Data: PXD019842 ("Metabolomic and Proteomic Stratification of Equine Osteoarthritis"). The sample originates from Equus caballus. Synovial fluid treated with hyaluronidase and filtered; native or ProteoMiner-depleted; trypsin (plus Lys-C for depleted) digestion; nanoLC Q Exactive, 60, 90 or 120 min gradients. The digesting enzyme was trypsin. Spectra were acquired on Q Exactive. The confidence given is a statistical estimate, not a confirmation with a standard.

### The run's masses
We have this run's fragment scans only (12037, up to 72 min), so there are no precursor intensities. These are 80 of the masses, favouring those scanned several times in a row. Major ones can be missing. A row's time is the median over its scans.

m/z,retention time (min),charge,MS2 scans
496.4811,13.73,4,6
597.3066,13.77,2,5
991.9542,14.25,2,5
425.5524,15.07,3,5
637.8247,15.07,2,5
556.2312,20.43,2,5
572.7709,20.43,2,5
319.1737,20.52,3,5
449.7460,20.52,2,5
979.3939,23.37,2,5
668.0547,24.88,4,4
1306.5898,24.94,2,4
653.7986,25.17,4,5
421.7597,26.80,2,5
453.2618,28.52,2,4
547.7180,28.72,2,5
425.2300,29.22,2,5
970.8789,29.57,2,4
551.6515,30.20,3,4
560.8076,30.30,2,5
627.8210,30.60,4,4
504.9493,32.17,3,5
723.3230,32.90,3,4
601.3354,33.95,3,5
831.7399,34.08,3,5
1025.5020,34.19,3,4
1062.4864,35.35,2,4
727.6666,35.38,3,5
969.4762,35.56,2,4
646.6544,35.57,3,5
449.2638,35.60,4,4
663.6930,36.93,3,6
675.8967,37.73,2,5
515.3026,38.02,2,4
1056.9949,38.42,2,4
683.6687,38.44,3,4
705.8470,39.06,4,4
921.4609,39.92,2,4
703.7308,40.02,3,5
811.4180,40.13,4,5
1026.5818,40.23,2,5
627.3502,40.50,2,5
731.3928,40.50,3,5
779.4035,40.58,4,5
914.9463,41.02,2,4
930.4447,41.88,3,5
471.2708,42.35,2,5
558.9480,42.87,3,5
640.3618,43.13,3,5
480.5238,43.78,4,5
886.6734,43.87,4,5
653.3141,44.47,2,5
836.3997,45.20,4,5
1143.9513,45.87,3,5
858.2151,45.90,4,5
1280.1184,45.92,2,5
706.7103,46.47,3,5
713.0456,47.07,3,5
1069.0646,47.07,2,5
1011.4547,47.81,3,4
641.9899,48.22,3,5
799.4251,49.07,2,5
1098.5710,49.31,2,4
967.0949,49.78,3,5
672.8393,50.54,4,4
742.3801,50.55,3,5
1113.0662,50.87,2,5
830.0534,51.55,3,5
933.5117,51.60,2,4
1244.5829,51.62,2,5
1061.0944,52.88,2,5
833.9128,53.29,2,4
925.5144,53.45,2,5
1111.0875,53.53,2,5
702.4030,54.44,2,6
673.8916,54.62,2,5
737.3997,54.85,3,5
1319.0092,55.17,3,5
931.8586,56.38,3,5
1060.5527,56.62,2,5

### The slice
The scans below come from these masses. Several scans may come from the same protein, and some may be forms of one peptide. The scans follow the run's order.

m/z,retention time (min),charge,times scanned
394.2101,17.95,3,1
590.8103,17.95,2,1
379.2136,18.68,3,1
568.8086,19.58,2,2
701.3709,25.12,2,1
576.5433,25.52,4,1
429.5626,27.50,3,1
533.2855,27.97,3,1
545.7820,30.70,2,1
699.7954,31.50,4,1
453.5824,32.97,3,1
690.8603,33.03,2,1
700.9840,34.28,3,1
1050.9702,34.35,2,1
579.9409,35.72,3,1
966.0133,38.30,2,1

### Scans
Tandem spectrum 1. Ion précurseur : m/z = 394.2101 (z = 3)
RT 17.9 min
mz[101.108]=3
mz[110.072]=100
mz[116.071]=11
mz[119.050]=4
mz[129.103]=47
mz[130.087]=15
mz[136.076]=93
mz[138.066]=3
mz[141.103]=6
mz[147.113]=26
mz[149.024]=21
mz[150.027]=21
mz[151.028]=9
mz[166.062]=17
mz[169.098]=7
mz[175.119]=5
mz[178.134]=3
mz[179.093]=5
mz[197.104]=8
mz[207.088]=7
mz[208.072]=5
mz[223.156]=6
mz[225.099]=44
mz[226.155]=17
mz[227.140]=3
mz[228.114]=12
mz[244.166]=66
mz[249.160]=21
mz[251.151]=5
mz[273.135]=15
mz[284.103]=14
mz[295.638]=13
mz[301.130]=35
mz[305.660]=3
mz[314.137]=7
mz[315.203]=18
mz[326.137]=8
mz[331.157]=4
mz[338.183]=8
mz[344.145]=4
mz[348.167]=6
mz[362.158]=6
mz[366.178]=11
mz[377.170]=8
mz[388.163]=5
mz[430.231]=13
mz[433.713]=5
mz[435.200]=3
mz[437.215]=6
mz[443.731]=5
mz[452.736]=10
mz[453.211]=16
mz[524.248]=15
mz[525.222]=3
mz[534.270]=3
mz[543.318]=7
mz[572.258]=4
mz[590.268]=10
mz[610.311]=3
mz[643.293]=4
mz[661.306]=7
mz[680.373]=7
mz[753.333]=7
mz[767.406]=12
Sequence: IYHSHIDAPK
Reliability: 0.99
From: Ceruloplasmin (CP, F6PQ46)
Annotated peaks: immonium H 110.072 | immonium Y 136.076 | y2 244.166 | y1-H2O 129.103 | int HS 225.099 | int YH 301.130 | y1 147.113 | a2 249.160 | y3 315.203 | y2-H2O 226.155 | int SHID 453.211 | y1-NH3 130.087 | int YH-CO 273.135 | y4 430.231 | y7 767.406 | int HID 366.178 | y8++ 452.736 | int HS-CO 197.104 | int SHI 338.183 | int HS-H2O 207.088 | y6 680.373 | y5 543.318 | int AP 169.098 | int HIDA 437.215 | int AP-CO 141.103 | int HSH 362.158 | int HI-CO 223.156 | int HI 251.151 | b7++ 433.713 | int YHS 388.163 | y8-H2O++ 443.731 | int HSH-H2O 344.145 | immonium K 101.108 | y2-NH3 227.140 | y9++ 534.270 | int YHSH 525.222

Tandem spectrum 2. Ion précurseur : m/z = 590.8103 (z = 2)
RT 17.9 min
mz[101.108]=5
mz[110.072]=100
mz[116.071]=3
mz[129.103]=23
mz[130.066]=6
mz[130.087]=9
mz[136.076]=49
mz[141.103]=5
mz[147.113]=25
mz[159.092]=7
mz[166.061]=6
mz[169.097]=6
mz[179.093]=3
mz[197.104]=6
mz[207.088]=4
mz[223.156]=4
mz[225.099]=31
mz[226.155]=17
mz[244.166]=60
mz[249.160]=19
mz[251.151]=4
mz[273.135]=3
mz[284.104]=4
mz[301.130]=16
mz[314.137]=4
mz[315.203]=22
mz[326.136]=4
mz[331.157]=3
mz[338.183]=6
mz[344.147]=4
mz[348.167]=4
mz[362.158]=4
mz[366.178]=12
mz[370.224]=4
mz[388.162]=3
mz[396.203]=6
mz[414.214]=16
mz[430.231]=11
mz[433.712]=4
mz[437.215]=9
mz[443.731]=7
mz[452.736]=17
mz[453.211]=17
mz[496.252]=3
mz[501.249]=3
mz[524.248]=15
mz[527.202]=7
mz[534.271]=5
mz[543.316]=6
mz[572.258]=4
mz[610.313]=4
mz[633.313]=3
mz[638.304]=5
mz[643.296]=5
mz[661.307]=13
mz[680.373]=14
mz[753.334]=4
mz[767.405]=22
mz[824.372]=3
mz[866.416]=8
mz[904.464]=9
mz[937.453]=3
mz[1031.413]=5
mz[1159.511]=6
The same neutral mass as scan 1, at another charge and at about the same time. Recurring here: that scan's y2, y3, y4, y5, y6, y7, y8++ and y9++.
Sequence: IYHSHIDAPK
Reliability: 0.99
From: Ceruloplasmin (CP, F6PQ46)
Annotated peaks: immonium H 110.072 | y2 244.166 | immonium Y 136.076 | int HS 225.099 | y1 147.113 | y1-H2O 129.103 | y7 767.405 | y3 315.203 | a2 249.160 | y8++ 452.736 | y2-H2O 226.155 | int SHID 453.211 | b3 414.214 | int YH 301.130 | y6 680.373 | int HID 366.178 | y4 430.231 | y8 904.464 | int HIDA 437.215 | y1-NH3 130.087 | b7 866.416 | y8-H2O++ 443.731 | y5 543.316 | b3-H2O 396.203 | int SHI 338.183 | int HS-CO 197.104 | int AP 169.097 | y9++ 534.271 | b5 638.304 | int AP-CO 141.103 | immonium K 101.108 | int HI-CO 223.156 | a5 610.313 | b7++ 433.712 | int HSH-H2O 344.147 | int HS-H2O 207.088 | int HI 251.151 | int HSH 362.158 | int YH-CO 273.135 | b4 501.249 | int YHS 388.162 | b8 937.453

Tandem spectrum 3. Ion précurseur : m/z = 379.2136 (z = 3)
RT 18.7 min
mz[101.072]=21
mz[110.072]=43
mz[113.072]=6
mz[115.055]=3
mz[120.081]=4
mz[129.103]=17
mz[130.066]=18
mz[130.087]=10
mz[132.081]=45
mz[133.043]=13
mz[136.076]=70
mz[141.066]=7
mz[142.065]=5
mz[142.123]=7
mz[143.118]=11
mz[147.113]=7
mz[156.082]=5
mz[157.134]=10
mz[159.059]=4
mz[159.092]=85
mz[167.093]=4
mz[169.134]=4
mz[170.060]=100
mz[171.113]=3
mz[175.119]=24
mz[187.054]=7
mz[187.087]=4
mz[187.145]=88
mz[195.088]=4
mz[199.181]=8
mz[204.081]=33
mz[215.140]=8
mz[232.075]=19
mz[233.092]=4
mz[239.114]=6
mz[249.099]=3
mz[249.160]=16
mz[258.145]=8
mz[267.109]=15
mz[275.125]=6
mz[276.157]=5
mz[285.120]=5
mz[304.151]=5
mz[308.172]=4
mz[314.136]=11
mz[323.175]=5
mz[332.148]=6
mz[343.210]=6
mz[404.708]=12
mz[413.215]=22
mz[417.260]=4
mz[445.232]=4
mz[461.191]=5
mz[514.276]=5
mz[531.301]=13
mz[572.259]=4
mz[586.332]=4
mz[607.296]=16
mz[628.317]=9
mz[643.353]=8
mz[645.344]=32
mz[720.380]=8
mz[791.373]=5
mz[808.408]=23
Sequence: TLIYNNNKR
Reliability: 0.99
From: Immmunoglobulin lambda light chain variable region (IGL, A0A0A1E9B4)
Annotated peaks: a2 187.145 | immonium Y 136.076 | y5 645.344 | y1 175.119 | y6 808.408 | y4 531.301 | y6++ 404.708 | y5-NH3 628.317 | b2 215.140 | y4-NH3 514.276 | y5++ 323.175 | y3 417.260

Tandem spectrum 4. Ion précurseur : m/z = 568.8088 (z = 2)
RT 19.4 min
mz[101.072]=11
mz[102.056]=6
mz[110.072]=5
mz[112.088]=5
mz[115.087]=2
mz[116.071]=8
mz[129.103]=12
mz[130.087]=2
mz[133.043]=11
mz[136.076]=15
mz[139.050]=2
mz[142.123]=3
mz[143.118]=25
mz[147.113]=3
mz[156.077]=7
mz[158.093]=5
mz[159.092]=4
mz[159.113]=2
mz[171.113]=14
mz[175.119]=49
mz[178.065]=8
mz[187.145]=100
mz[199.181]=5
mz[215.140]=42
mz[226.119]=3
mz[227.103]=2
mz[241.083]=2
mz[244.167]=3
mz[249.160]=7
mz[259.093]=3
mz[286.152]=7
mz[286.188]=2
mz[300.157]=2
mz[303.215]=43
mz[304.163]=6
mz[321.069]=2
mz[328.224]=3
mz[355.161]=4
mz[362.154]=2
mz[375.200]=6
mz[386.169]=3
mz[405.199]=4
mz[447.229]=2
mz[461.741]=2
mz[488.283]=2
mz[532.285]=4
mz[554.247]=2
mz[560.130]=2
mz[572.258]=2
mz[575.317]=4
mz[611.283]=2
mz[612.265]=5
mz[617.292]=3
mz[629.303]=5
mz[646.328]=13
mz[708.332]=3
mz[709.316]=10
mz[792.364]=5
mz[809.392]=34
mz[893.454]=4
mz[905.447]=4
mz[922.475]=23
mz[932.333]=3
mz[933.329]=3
Compared with scan 3, the neutral mass is about 0.98 Da heavier. The peaks in common include scan 3's b2 and y1. Moved by the same mass, divided by the ion's charge: scan 3's y4 to 532.285, y5 to 646.328, y6 to 809.392, y6++ to 405.199.
Sequence: TLIYNNN(+0.98)KR
Reliability: 0.98
From: Immmunoglobulin lambda light chain variable region (IGL, A0A0A1E9B4)
Annotated peaks: a2 187.145 | y1 175.119 | y2 303.215 | b2 215.140 | y6 809.392 | y7 922.475 | immonium Y 136.076 | y5 646.328 | y1-NH3 158.093 | y5-NH3 629.303 | immonium R-NH3 112.088 | y6-NH3 792.364 | y6++ 405.199 | y4 532.285 | y7-NH3 905.447 | b3 328.224 | y7++ 461.741 | y2-NH3 286.188

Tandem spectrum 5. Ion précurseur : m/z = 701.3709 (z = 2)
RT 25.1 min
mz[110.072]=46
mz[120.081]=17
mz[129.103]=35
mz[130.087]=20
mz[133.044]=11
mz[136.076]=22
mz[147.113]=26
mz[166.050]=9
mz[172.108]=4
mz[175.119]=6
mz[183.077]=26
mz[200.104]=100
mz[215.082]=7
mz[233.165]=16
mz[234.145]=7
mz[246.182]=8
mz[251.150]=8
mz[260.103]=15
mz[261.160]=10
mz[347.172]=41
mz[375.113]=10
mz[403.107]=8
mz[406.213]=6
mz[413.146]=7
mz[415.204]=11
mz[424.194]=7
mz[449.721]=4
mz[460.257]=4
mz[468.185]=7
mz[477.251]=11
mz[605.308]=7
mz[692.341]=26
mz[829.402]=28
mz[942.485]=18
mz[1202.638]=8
Sequence: AQFILHSQAC(+57.02)VK
Reliability: 0.99
From: Complement C3 (C3, A0A9L0RG95)
Annotated peaks: b2 200.104 | immonium H 110.072 | b3 347.172 | y1-H2O 129.103 | y7 829.402 | b2-NH3 183.077 | y6 692.341 | y1 147.113 | y1-NH3 130.087 | y8 942.485 | immonium F 120.081 | int FI-CO 233.165 | y7++ 415.204 | immonium C(cam) 133.044 | y4 477.251 | int FI 261.160 | y2 246.182 | y10 1202.638 | int LH 251.150 | int HSQA 424.194 | y5 605.308 | y3 406.213 | a2 172.108 | b4 460.257

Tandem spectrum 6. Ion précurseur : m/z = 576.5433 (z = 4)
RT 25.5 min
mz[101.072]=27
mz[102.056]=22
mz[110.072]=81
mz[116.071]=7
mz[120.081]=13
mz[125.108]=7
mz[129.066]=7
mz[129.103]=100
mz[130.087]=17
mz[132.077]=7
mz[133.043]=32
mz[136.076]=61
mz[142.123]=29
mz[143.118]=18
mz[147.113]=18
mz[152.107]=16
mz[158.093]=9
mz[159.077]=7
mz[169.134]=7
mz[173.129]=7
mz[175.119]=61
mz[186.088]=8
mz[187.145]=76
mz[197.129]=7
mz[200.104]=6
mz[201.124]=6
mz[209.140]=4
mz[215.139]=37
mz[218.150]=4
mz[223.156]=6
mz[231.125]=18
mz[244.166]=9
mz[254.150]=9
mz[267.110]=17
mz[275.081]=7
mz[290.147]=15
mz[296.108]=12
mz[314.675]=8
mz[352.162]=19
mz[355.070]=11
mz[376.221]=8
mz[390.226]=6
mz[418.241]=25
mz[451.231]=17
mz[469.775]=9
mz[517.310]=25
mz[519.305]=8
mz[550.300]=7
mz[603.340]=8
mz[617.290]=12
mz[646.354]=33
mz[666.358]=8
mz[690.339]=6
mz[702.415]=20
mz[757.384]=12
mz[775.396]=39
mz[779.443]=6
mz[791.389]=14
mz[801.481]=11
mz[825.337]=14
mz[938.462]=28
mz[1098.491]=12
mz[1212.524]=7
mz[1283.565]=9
Sequence: LTGIKHELQANC(+57.02)YEEVKDR
Reliability: 0.99
From: Cofilin 1 (CFL1, F7DXG8)
Annotated peaks: immonium H 110.072 | a2 187.145 | y1 175.119 | immonium Y 136.076 | y6 775.396 | b2 215.139 | y5 646.354 | immonium C(cam) 133.043 | y7 938.462 | immonium Q 101.072 | y4 517.310 | y3 418.241 | immonium E 102.056 | int HE 267.110 | y2 290.147 | y6-H2O 757.384 | y8 1098.491 | y1-NH3 158.093 | b3-H2O 254.150 | y10 1283.565 | a3 244.166 | b11++ 603.340 | y5-H2O++ 314.675 | int AN 186.088 | int TG 159.077 | y9 1212.524 | b2-H2O 197.129 | int NC(+57.02) 275.081 | b7++ 390.226 | b7 779.443 | int QA 200.104

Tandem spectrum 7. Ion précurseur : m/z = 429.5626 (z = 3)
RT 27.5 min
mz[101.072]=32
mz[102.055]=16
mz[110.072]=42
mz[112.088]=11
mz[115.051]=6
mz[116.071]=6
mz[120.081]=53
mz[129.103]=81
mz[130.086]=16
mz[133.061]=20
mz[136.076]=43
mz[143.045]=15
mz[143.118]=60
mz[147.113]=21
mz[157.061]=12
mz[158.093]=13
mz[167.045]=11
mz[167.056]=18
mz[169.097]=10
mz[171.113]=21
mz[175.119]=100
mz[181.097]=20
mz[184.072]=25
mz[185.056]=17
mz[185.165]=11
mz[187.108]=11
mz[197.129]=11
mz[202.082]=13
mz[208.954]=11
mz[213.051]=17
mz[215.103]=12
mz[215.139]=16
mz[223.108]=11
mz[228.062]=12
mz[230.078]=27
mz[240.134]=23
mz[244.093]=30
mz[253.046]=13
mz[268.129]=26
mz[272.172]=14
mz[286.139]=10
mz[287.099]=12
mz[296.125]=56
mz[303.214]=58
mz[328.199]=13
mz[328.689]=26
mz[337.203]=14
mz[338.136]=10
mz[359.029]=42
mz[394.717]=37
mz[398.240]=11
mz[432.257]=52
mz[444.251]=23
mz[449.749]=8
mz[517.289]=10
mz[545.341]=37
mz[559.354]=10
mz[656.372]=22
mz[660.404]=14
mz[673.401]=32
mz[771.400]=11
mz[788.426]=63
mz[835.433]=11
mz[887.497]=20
Sequence: NDGLVDQLEKR
Reliability: 0.99
From: Serpin family D member 1 (SERPIND1, F7BM31)
Annotated peaks: y1 175.119 | y6 788.426 | y2 303.214 | y3 432.257 | y4 545.341 | y6++ 394.717 | immonium Q 101.072 | y5 673.401 | b2 230.078 | y5-NH3++ 328.689 | y7++ 444.251 | y5-NH3 656.372 | y7 887.497 | b2-NH3 213.051 | immonium E 102.055 | y5++ 337.203 | y5-H2O++ 328.199 | y1-NH3 158.093 | a2 202.082 | b3 287.099 | y6-NH3 771.400 | immonium R-NH3 112.088 | int DGL 286.139

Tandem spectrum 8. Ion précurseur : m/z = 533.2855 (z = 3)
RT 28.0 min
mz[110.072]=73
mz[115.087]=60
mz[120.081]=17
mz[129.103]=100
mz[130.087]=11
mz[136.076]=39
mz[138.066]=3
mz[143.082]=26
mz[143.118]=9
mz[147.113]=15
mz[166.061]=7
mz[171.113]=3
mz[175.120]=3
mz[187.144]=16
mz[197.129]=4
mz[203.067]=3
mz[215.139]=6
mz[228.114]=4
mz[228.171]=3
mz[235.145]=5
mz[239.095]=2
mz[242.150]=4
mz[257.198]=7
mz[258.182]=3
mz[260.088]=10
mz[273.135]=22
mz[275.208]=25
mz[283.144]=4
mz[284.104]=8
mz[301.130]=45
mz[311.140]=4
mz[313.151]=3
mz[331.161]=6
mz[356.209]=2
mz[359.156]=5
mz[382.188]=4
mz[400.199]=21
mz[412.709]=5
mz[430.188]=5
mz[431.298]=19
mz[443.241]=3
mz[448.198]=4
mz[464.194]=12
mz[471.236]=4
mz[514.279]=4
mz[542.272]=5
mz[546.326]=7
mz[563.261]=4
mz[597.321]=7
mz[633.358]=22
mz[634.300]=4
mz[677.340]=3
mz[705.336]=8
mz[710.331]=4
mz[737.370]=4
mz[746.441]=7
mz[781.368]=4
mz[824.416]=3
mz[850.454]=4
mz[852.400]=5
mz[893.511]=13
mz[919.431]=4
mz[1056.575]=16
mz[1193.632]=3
Sequence: AAVYHYFISDGVKK
Reliability: 0.99
From: Complement C3 (C3, A0A9L0RG95)
Annotated peaks: y1-H2O 129.103 | immonium H 110.072 | a2 115.087 | int YH 301.130 | immonium Y 136.076 | b2 143.082 | y2 275.208 | int YH-CO 273.135 | y6 633.358 | int VYH 400.199 | y4 431.298 | immonium F 120.081 | y9 1056.575 | y1 147.113 | y8 893.511 | int YHY 464.194 | y1-NH3 130.087 | int SDG 260.088 | int AV-CO 143.118 | b6 705.336 | y5 546.326 | y7 746.441 | y10++ 597.321 | y2-H2O 257.198 | int SDGV 359.156 | b5 542.272 | b7 852.400 | int HYF 448.198 | int YF-CO 283.144 | int VYHY 563.261 | int AVYH 471.236 | int YF 311.140 | a5 514.279 | b3 242.150 | int SD 203.067 | y2-NH3 258.182 | int AV 171.113 | int VK 228.171 | a6 677.340 | a7 824.416 | y10 1193.632

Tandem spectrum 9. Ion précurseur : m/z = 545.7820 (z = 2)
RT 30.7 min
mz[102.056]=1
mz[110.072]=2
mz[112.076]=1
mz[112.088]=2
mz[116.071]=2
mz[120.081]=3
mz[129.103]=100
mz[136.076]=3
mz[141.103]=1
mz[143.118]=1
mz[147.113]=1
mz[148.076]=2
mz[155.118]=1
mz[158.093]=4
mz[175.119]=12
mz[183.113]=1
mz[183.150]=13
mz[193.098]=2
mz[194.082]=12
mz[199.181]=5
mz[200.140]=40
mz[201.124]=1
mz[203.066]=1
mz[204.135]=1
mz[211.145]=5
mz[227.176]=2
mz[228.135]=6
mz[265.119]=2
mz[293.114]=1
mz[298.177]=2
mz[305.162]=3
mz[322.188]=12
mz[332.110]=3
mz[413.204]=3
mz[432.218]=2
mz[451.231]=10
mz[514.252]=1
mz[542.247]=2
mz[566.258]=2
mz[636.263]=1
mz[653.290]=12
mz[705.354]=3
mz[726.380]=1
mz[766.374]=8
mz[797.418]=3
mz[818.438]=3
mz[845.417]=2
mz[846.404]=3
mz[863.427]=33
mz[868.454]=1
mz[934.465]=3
Sequence: (+57.02)-VAPLSDEFR
Reliability: 0.85
From: Apolipoprotein A-I (APOA1, A0A3Q2KK07)
Annotated peaks: a1 129.103 | a2 200.140 | y7 863.427 | int PL-CO 183.150 | y5 653.290 | y1 175.119 | y2 322.188 | y3 451.231 | y6 766.374 | b2 228.135 | int PL 211.145 | y1-NH3 158.093 | immonium F 120.081 | y8 934.465 | int PLSD 413.204 | y2-NH3 305.162 | int SDE 332.110 | y7-NH3 846.404 | y4 566.258 | int PLS 298.177 | y7++ 432.218 | int PLSDE 542.247 | y7-H2O 845.417 | immonium R-NH3 112.088 | immonium E 102.056 | int LS-H2O 183.113 | int LS 201.124 | int SD 203.066 | y5-NH3 636.263

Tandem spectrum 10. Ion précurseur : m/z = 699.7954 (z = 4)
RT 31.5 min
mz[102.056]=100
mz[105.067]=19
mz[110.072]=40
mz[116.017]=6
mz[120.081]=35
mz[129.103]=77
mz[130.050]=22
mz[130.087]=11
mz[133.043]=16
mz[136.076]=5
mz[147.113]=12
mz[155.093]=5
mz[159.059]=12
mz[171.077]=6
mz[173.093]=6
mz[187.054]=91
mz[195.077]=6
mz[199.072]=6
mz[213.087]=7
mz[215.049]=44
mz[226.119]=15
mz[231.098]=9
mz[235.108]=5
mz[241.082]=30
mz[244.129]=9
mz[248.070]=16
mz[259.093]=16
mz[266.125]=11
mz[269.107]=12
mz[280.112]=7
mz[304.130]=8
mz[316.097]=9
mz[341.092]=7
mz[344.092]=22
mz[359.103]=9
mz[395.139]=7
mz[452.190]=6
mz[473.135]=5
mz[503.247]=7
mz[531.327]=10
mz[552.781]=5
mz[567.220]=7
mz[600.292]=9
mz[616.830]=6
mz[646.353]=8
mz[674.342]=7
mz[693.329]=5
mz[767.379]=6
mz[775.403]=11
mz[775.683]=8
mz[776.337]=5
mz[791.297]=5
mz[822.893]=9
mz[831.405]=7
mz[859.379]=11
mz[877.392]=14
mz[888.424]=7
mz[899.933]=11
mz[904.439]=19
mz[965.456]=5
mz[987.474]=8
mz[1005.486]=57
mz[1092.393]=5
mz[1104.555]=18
Sequence: unassigned

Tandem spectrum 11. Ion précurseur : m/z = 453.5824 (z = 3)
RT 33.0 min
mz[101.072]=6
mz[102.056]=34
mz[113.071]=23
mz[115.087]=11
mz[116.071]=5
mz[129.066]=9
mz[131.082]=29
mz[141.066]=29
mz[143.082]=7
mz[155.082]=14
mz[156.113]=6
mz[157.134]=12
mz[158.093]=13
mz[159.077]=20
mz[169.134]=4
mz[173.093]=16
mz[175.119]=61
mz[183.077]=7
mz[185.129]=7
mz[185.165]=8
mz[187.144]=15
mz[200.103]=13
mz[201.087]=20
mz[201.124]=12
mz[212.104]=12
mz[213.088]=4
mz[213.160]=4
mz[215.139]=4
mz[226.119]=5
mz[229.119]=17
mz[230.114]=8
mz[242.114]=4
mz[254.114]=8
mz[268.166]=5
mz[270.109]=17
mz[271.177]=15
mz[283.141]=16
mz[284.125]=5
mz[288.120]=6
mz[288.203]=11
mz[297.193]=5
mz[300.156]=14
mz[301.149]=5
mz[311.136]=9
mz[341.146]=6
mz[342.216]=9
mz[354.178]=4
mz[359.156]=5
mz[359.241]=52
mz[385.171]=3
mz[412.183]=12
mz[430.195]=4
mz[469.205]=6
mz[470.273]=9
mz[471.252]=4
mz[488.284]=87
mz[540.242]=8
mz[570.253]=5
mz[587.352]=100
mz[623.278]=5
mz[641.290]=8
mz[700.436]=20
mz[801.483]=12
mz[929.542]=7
Sequence: GTEAAGATIVEAIR
Reliability: 0.99
From: Serpin family A member 1 (SERPINA1, F7CYP1)
Annotated peaks: y5 587.352 | y4 488.284 | y1 175.119 | y3 359.241 | immonium E 102.056 | a2 131.082 | b2-H2O 141.066 | y6 700.436 | int EA 201.087 | b2 159.077 | b3-H2O 270.109 | int VE 229.119 | int AT 173.093 | int TI-CO 187.144 | y2-NH3 271.177 | int AT-H2O 155.082 | int VEA 300.156 | int AAG 200.103 | y1-NH3 158.093 | int VE-CO 201.124 | y7 801.483 | int GAT-H2O 212.104 | int AI-CO 157.134 | b5-H2O 412.183 | y2 288.203 | int AA-CO 115.087 | y4-H2O 470.273 | int AG 129.066 | y3-NH3 342.216 | int GAT 230.114 | b7-H2O 540.242 | int IV-CO 185.165 | b8-H2O 641.290 | int AI 185.129 | int AA 143.082 | y9 929.542 | int EA-H2O 183.077 | b4-H2O 341.146 | b6-H2O 469.205 | int AG-CO 101.072 | b3 288.120 | b4 359.156 | int AGAT 301.149 | int IV 213.160 | b5 430.195 | y4-NH3 471.252 | int TI 215.139

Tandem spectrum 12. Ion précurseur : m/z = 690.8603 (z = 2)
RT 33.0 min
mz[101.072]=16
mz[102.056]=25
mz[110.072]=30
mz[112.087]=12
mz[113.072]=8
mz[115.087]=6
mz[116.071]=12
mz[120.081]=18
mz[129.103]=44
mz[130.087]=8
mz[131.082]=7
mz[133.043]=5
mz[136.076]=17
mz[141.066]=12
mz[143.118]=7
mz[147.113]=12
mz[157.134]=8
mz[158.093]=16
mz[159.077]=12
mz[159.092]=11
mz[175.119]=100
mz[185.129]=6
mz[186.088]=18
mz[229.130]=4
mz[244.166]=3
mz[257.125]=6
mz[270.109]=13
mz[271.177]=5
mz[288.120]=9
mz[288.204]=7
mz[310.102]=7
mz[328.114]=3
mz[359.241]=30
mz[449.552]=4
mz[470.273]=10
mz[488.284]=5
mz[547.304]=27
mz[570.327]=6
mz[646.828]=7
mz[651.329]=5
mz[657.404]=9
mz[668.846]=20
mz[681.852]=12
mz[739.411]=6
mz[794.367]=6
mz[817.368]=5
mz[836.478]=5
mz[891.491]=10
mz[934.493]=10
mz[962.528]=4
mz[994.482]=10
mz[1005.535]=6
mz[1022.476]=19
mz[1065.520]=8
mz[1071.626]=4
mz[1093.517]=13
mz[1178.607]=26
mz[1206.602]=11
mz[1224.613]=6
Against scan 11, the neutral mass is about 21.98 Da heavier. Shared peaks include scan 11's b2, y1, y2, y3 and y4. Shifted by that mass: that scan's b3 to 310.102.
Sequence: GTEAAGATIVEAIR + a sodium ion in place of a proton (+21.982 Da) (site open)
Reliability: 0.90
From: Serpin family A member 1 (SERPINA1, F7CYP1)
Annotated peaks: y1 175.119 | y3 359.241 | a13 1178.607 | immonium E 102.056 | b11 1022.476 | y1-NH3 158.093 | b12 1093.517 | p-H2O++ 681.852 | b2-H2O 141.066 | b2 159.077 | immonium R-NH3 112.087 | b13 1206.602 | y4-H2O 470.273 | a11 994.482 | a12 1065.520 | b3 310.102 | y2 288.204 | a2 131.082 | y5-NH3 570.327 | b9 794.367 | y2-NH3 271.177 | y4 488.284 | y11 1071.626

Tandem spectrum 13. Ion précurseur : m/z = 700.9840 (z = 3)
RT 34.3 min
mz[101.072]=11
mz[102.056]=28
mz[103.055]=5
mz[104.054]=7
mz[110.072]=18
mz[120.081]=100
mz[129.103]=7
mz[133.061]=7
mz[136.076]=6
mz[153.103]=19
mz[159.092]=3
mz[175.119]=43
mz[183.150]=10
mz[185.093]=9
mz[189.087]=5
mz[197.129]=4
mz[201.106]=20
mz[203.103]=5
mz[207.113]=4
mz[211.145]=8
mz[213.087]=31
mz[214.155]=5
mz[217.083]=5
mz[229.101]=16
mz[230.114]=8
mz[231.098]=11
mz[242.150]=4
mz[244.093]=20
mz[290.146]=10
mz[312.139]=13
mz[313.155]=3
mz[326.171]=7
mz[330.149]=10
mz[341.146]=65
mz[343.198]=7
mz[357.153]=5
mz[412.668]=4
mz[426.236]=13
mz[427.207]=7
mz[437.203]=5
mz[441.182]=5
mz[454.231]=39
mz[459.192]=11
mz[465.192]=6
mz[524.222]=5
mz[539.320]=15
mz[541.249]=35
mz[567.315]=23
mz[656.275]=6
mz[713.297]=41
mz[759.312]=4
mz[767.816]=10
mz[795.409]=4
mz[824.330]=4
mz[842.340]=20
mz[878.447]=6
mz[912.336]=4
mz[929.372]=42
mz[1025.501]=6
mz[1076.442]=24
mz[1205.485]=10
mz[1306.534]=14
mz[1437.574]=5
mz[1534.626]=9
Sequence: LPDQLPMTEFSEGDNHDR
Reliability: 0.99
From: Clusterin (CLU, Q29482)
Annotated peaks: immonium F 120.081 | int PDQ 341.146 | y1 175.119 | y8 929.372 | y6 713.297 | b4 454.231 | y4 541.249 | int PD 213.087 | immonium E 102.056 | y9 1076.442 | b5 567.315 | y7 842.340 | int DQ 244.093 | int PM-CO 201.106 | immonium H 110.072 | int PM 229.101 | a5 539.320 | y11 1306.534 | int PMT-H2O 312.139 | a4 426.236 | int TE 231.098 | immonium Q 101.072 | int PMTE 459.192 | a2 183.150 | y2 290.146 | y10 1205.485 | int PMT 330.149 | y13++ 767.816 | y13 1534.626 | int PD-CO 185.093 | b2 211.145 | b3 326.171 | y3 427.207 | immonium M 104.054 | b8-H2O 878.447 | y5 656.275 | b9 1025.501 | y8++ 465.192 | int SE-CO 189.087 | int TE-CO 203.103 | int SE 217.083 | y4-NH3 524.222 | int QL-CO 214.155 | y6++ 357.153 | b4-NH3 437.203 | y12 1437.574 | y7-H2O 824.330 | y7-H2O++ 412.668 | int QL 242.150 | b7 795.409

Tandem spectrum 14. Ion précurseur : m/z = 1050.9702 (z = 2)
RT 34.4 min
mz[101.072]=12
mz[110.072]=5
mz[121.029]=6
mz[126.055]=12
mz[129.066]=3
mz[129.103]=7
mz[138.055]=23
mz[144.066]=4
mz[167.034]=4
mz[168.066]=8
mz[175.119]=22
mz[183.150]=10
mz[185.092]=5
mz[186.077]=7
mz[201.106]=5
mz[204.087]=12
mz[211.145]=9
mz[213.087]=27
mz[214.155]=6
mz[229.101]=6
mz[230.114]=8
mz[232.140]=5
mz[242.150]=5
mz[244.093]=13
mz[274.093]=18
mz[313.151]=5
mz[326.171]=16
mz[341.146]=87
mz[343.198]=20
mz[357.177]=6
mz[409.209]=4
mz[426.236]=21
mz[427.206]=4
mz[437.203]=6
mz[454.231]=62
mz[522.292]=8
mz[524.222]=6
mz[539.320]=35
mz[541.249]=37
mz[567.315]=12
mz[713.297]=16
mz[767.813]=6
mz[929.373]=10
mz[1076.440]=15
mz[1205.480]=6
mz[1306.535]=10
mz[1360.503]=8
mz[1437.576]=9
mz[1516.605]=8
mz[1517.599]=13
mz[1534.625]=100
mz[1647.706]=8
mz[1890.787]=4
Same neutral mass as scan 13, at another charge and at about the same time. Recurring here: scan 13's y6, y8, y9, y10, y11, y12, y13 and y13++.
Sequence: LPDQLPMTEFSEGDNHDR
Reliability: 0.99
From: Clusterin (CLU, Q29482)
Annotated peaks: y13 1534.625 | int PDQ 341.146 | b4 454.231 | y4 541.249 | a5 539.320 | int PD 213.087 | y1 175.119 | a4 426.236 | y6 713.297 | b3 326.171 | y9 1076.440 | y13-NH3 1517.599 | int DQ 244.093 | b5 567.315 | immonium Q 101.072 | a2 183.150 | y11 1306.535 | y8 929.373 | y12 1437.576 | b2 211.145 | y14 1647.706 | y13-H2O 1516.605 | int QL-CO 214.155 | b4-NH3 437.203 | y13++ 767.813 | y10 1205.480 | int PM 229.101 | y4-NH3 524.222 | int DQL 357.177 | int PM-CO 201.106 | int QL 242.150 | immonium H 110.072 | int PD-CO 185.092 | y3 427.206 | y16 1890.787

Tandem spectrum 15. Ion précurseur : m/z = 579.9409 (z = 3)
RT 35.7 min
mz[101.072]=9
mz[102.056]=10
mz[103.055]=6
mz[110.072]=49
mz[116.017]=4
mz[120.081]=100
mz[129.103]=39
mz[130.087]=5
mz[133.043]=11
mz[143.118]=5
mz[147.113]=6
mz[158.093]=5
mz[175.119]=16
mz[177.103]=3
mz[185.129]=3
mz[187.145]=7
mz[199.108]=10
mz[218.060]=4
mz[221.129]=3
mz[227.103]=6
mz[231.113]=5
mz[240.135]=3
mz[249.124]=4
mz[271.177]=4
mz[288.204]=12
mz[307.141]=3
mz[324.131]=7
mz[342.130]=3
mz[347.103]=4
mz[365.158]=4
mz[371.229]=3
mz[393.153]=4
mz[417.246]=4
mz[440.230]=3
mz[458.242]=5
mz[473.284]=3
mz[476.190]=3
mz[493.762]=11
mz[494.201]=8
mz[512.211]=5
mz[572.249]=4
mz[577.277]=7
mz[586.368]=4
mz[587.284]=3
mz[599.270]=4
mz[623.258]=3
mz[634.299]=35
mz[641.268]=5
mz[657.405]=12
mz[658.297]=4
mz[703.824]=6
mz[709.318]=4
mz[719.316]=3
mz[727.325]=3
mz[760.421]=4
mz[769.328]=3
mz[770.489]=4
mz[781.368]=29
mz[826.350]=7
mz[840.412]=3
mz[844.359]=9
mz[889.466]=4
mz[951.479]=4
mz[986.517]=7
Sequence: EGSHTFQGLFGC(+57.02)ELR
Reliability: 0.99
From: Zinc-alpha-2-glycoprotein (AZGP1, A0A3Q2I8Y6)
Annotated peaks: immonium F 120.081 | immonium H 110.072 | y5 634.299 | y6 781.368 | y1 175.119 | y2 288.204 | immonium C(cam) 133.043 | a1 102.056 | immonium Q 101.072 | b8 844.359 | b5-H2O 494.201 | y4 577.277 | b8-H2O 826.350 | b6-H2O 641.268 | b5 512.211 | int TF-H2O 231.113 | y1-NH3 158.093 | y3 417.246 | b4-H2O 393.153 | y8 951.479 | int GC(+57.02) 218.060 | int GC(+57.02)E 347.103 | int TF 249.124 | y2-NH3 271.177 | int TF-CO 221.129 | b7-H2O 769.328

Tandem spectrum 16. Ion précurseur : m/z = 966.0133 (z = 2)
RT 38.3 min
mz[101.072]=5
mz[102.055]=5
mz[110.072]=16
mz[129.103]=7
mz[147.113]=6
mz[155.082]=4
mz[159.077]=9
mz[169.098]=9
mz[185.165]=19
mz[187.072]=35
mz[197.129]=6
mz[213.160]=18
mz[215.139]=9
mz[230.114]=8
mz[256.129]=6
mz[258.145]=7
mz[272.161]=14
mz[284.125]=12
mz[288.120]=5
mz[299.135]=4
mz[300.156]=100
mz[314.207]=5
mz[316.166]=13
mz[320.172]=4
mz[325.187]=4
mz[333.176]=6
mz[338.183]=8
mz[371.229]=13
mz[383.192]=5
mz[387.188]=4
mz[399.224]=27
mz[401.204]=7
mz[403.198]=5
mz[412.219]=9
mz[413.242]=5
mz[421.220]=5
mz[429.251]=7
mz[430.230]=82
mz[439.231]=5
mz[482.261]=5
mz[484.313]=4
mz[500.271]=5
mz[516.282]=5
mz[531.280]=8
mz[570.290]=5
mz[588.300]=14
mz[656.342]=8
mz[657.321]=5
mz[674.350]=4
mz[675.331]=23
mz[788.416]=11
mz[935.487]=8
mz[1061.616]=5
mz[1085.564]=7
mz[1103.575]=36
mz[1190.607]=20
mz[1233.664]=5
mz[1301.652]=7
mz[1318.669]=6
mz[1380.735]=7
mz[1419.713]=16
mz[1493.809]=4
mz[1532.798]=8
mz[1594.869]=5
Sequence: GEIVLTQSPAFLSGTPGEK
Reliability: 0.99
From: Ig-like domain-containing protein (F6ZK72)
Annotated peaks: b3 300.156 | y4 430.230 | y11 1103.575 | b2 187.072 | b4 399.224 | y7 675.331 | y12 1190.607 | int IV-CO 185.165 | int IV 213.160 | y14 1419.713 | a3 272.161 | y6 588.300 | a4 371.229 | int PAF 316.166 | int PGE 284.125 | y8 788.416 | int LT 215.139 | y4-H2O 412.219 | int PA 169.098 | a2 159.077 | int TQ 230.114 | y15 1532.798 | y9 935.487 | y5 531.280 | y1-H2O 129.103 | int PAFL 429.251 | y11-H2O 1085.564 | y2-H2O 258.145 | y1 147.113 | int SPA 256.129 | y3 333.176 | y13 1318.669 | int LT-H2O 197.129 | int SPAF 403.198 | y7-H2O 657.321 | immonium Q 101.072 | immonium E 102.055 | int PAFLS 516.282 | int VLT 314.207 | y6-H2O 570.290 | int PG 155.082

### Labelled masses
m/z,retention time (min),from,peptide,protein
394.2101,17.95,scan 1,IYHSHIDAPK,Ceruloplasmin (F6PQ46)
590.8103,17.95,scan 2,IYHSHIDAPK,Ceruloplasmin (F6PQ46)
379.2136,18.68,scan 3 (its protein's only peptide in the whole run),TLIYNNNKR,IGL (rests on one peptide)
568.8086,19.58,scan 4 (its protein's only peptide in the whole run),TLIYNNN(+0.98)KR,IGL (rests on one peptide)
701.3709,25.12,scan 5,AQFILHSQAC(+57.02)VK,Complement C3 (A0A9L0RG95)
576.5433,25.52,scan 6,LTGIKHELQANC(+57.02)YEEVKDR,CFL1
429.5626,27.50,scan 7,NDGLVDQLEKR,SERPIND1
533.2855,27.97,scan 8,AAVYHYFISDGVKK,Complement C3 (A0A9L0RG95)
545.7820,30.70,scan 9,(+57.02)-VAPLSDEFR,APOA1
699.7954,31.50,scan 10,no label,-
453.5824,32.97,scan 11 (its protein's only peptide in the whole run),GTEAAGATIVEAIR,SERPINA1 (rests on one peptide)
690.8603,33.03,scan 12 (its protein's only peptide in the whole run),"GTEAAGATIVEAIR, carrying a sodium ion in place of a proton (+21.982 Da) at an undetermined site",SERPINA1 (rests on one peptide)
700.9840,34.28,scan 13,LPDQLPMTEFSEGDNHDR,CLU
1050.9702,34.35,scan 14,LPDQLPMTEFSEGDNHDR,CLU
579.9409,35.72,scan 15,EGSHTFQGLFGC(+57.02)ELR,AZGP1
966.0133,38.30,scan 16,GEIVLTQSPAFLSGTPGEK,Ig-like domain-containing protein (F6ZK72)

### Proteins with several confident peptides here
- Scans 5 and 8: 2 peptides of Complement C3 (C3, A0A9L0RG95). These scans cover residues 784-795 and 987-1000 of its 1736 residues.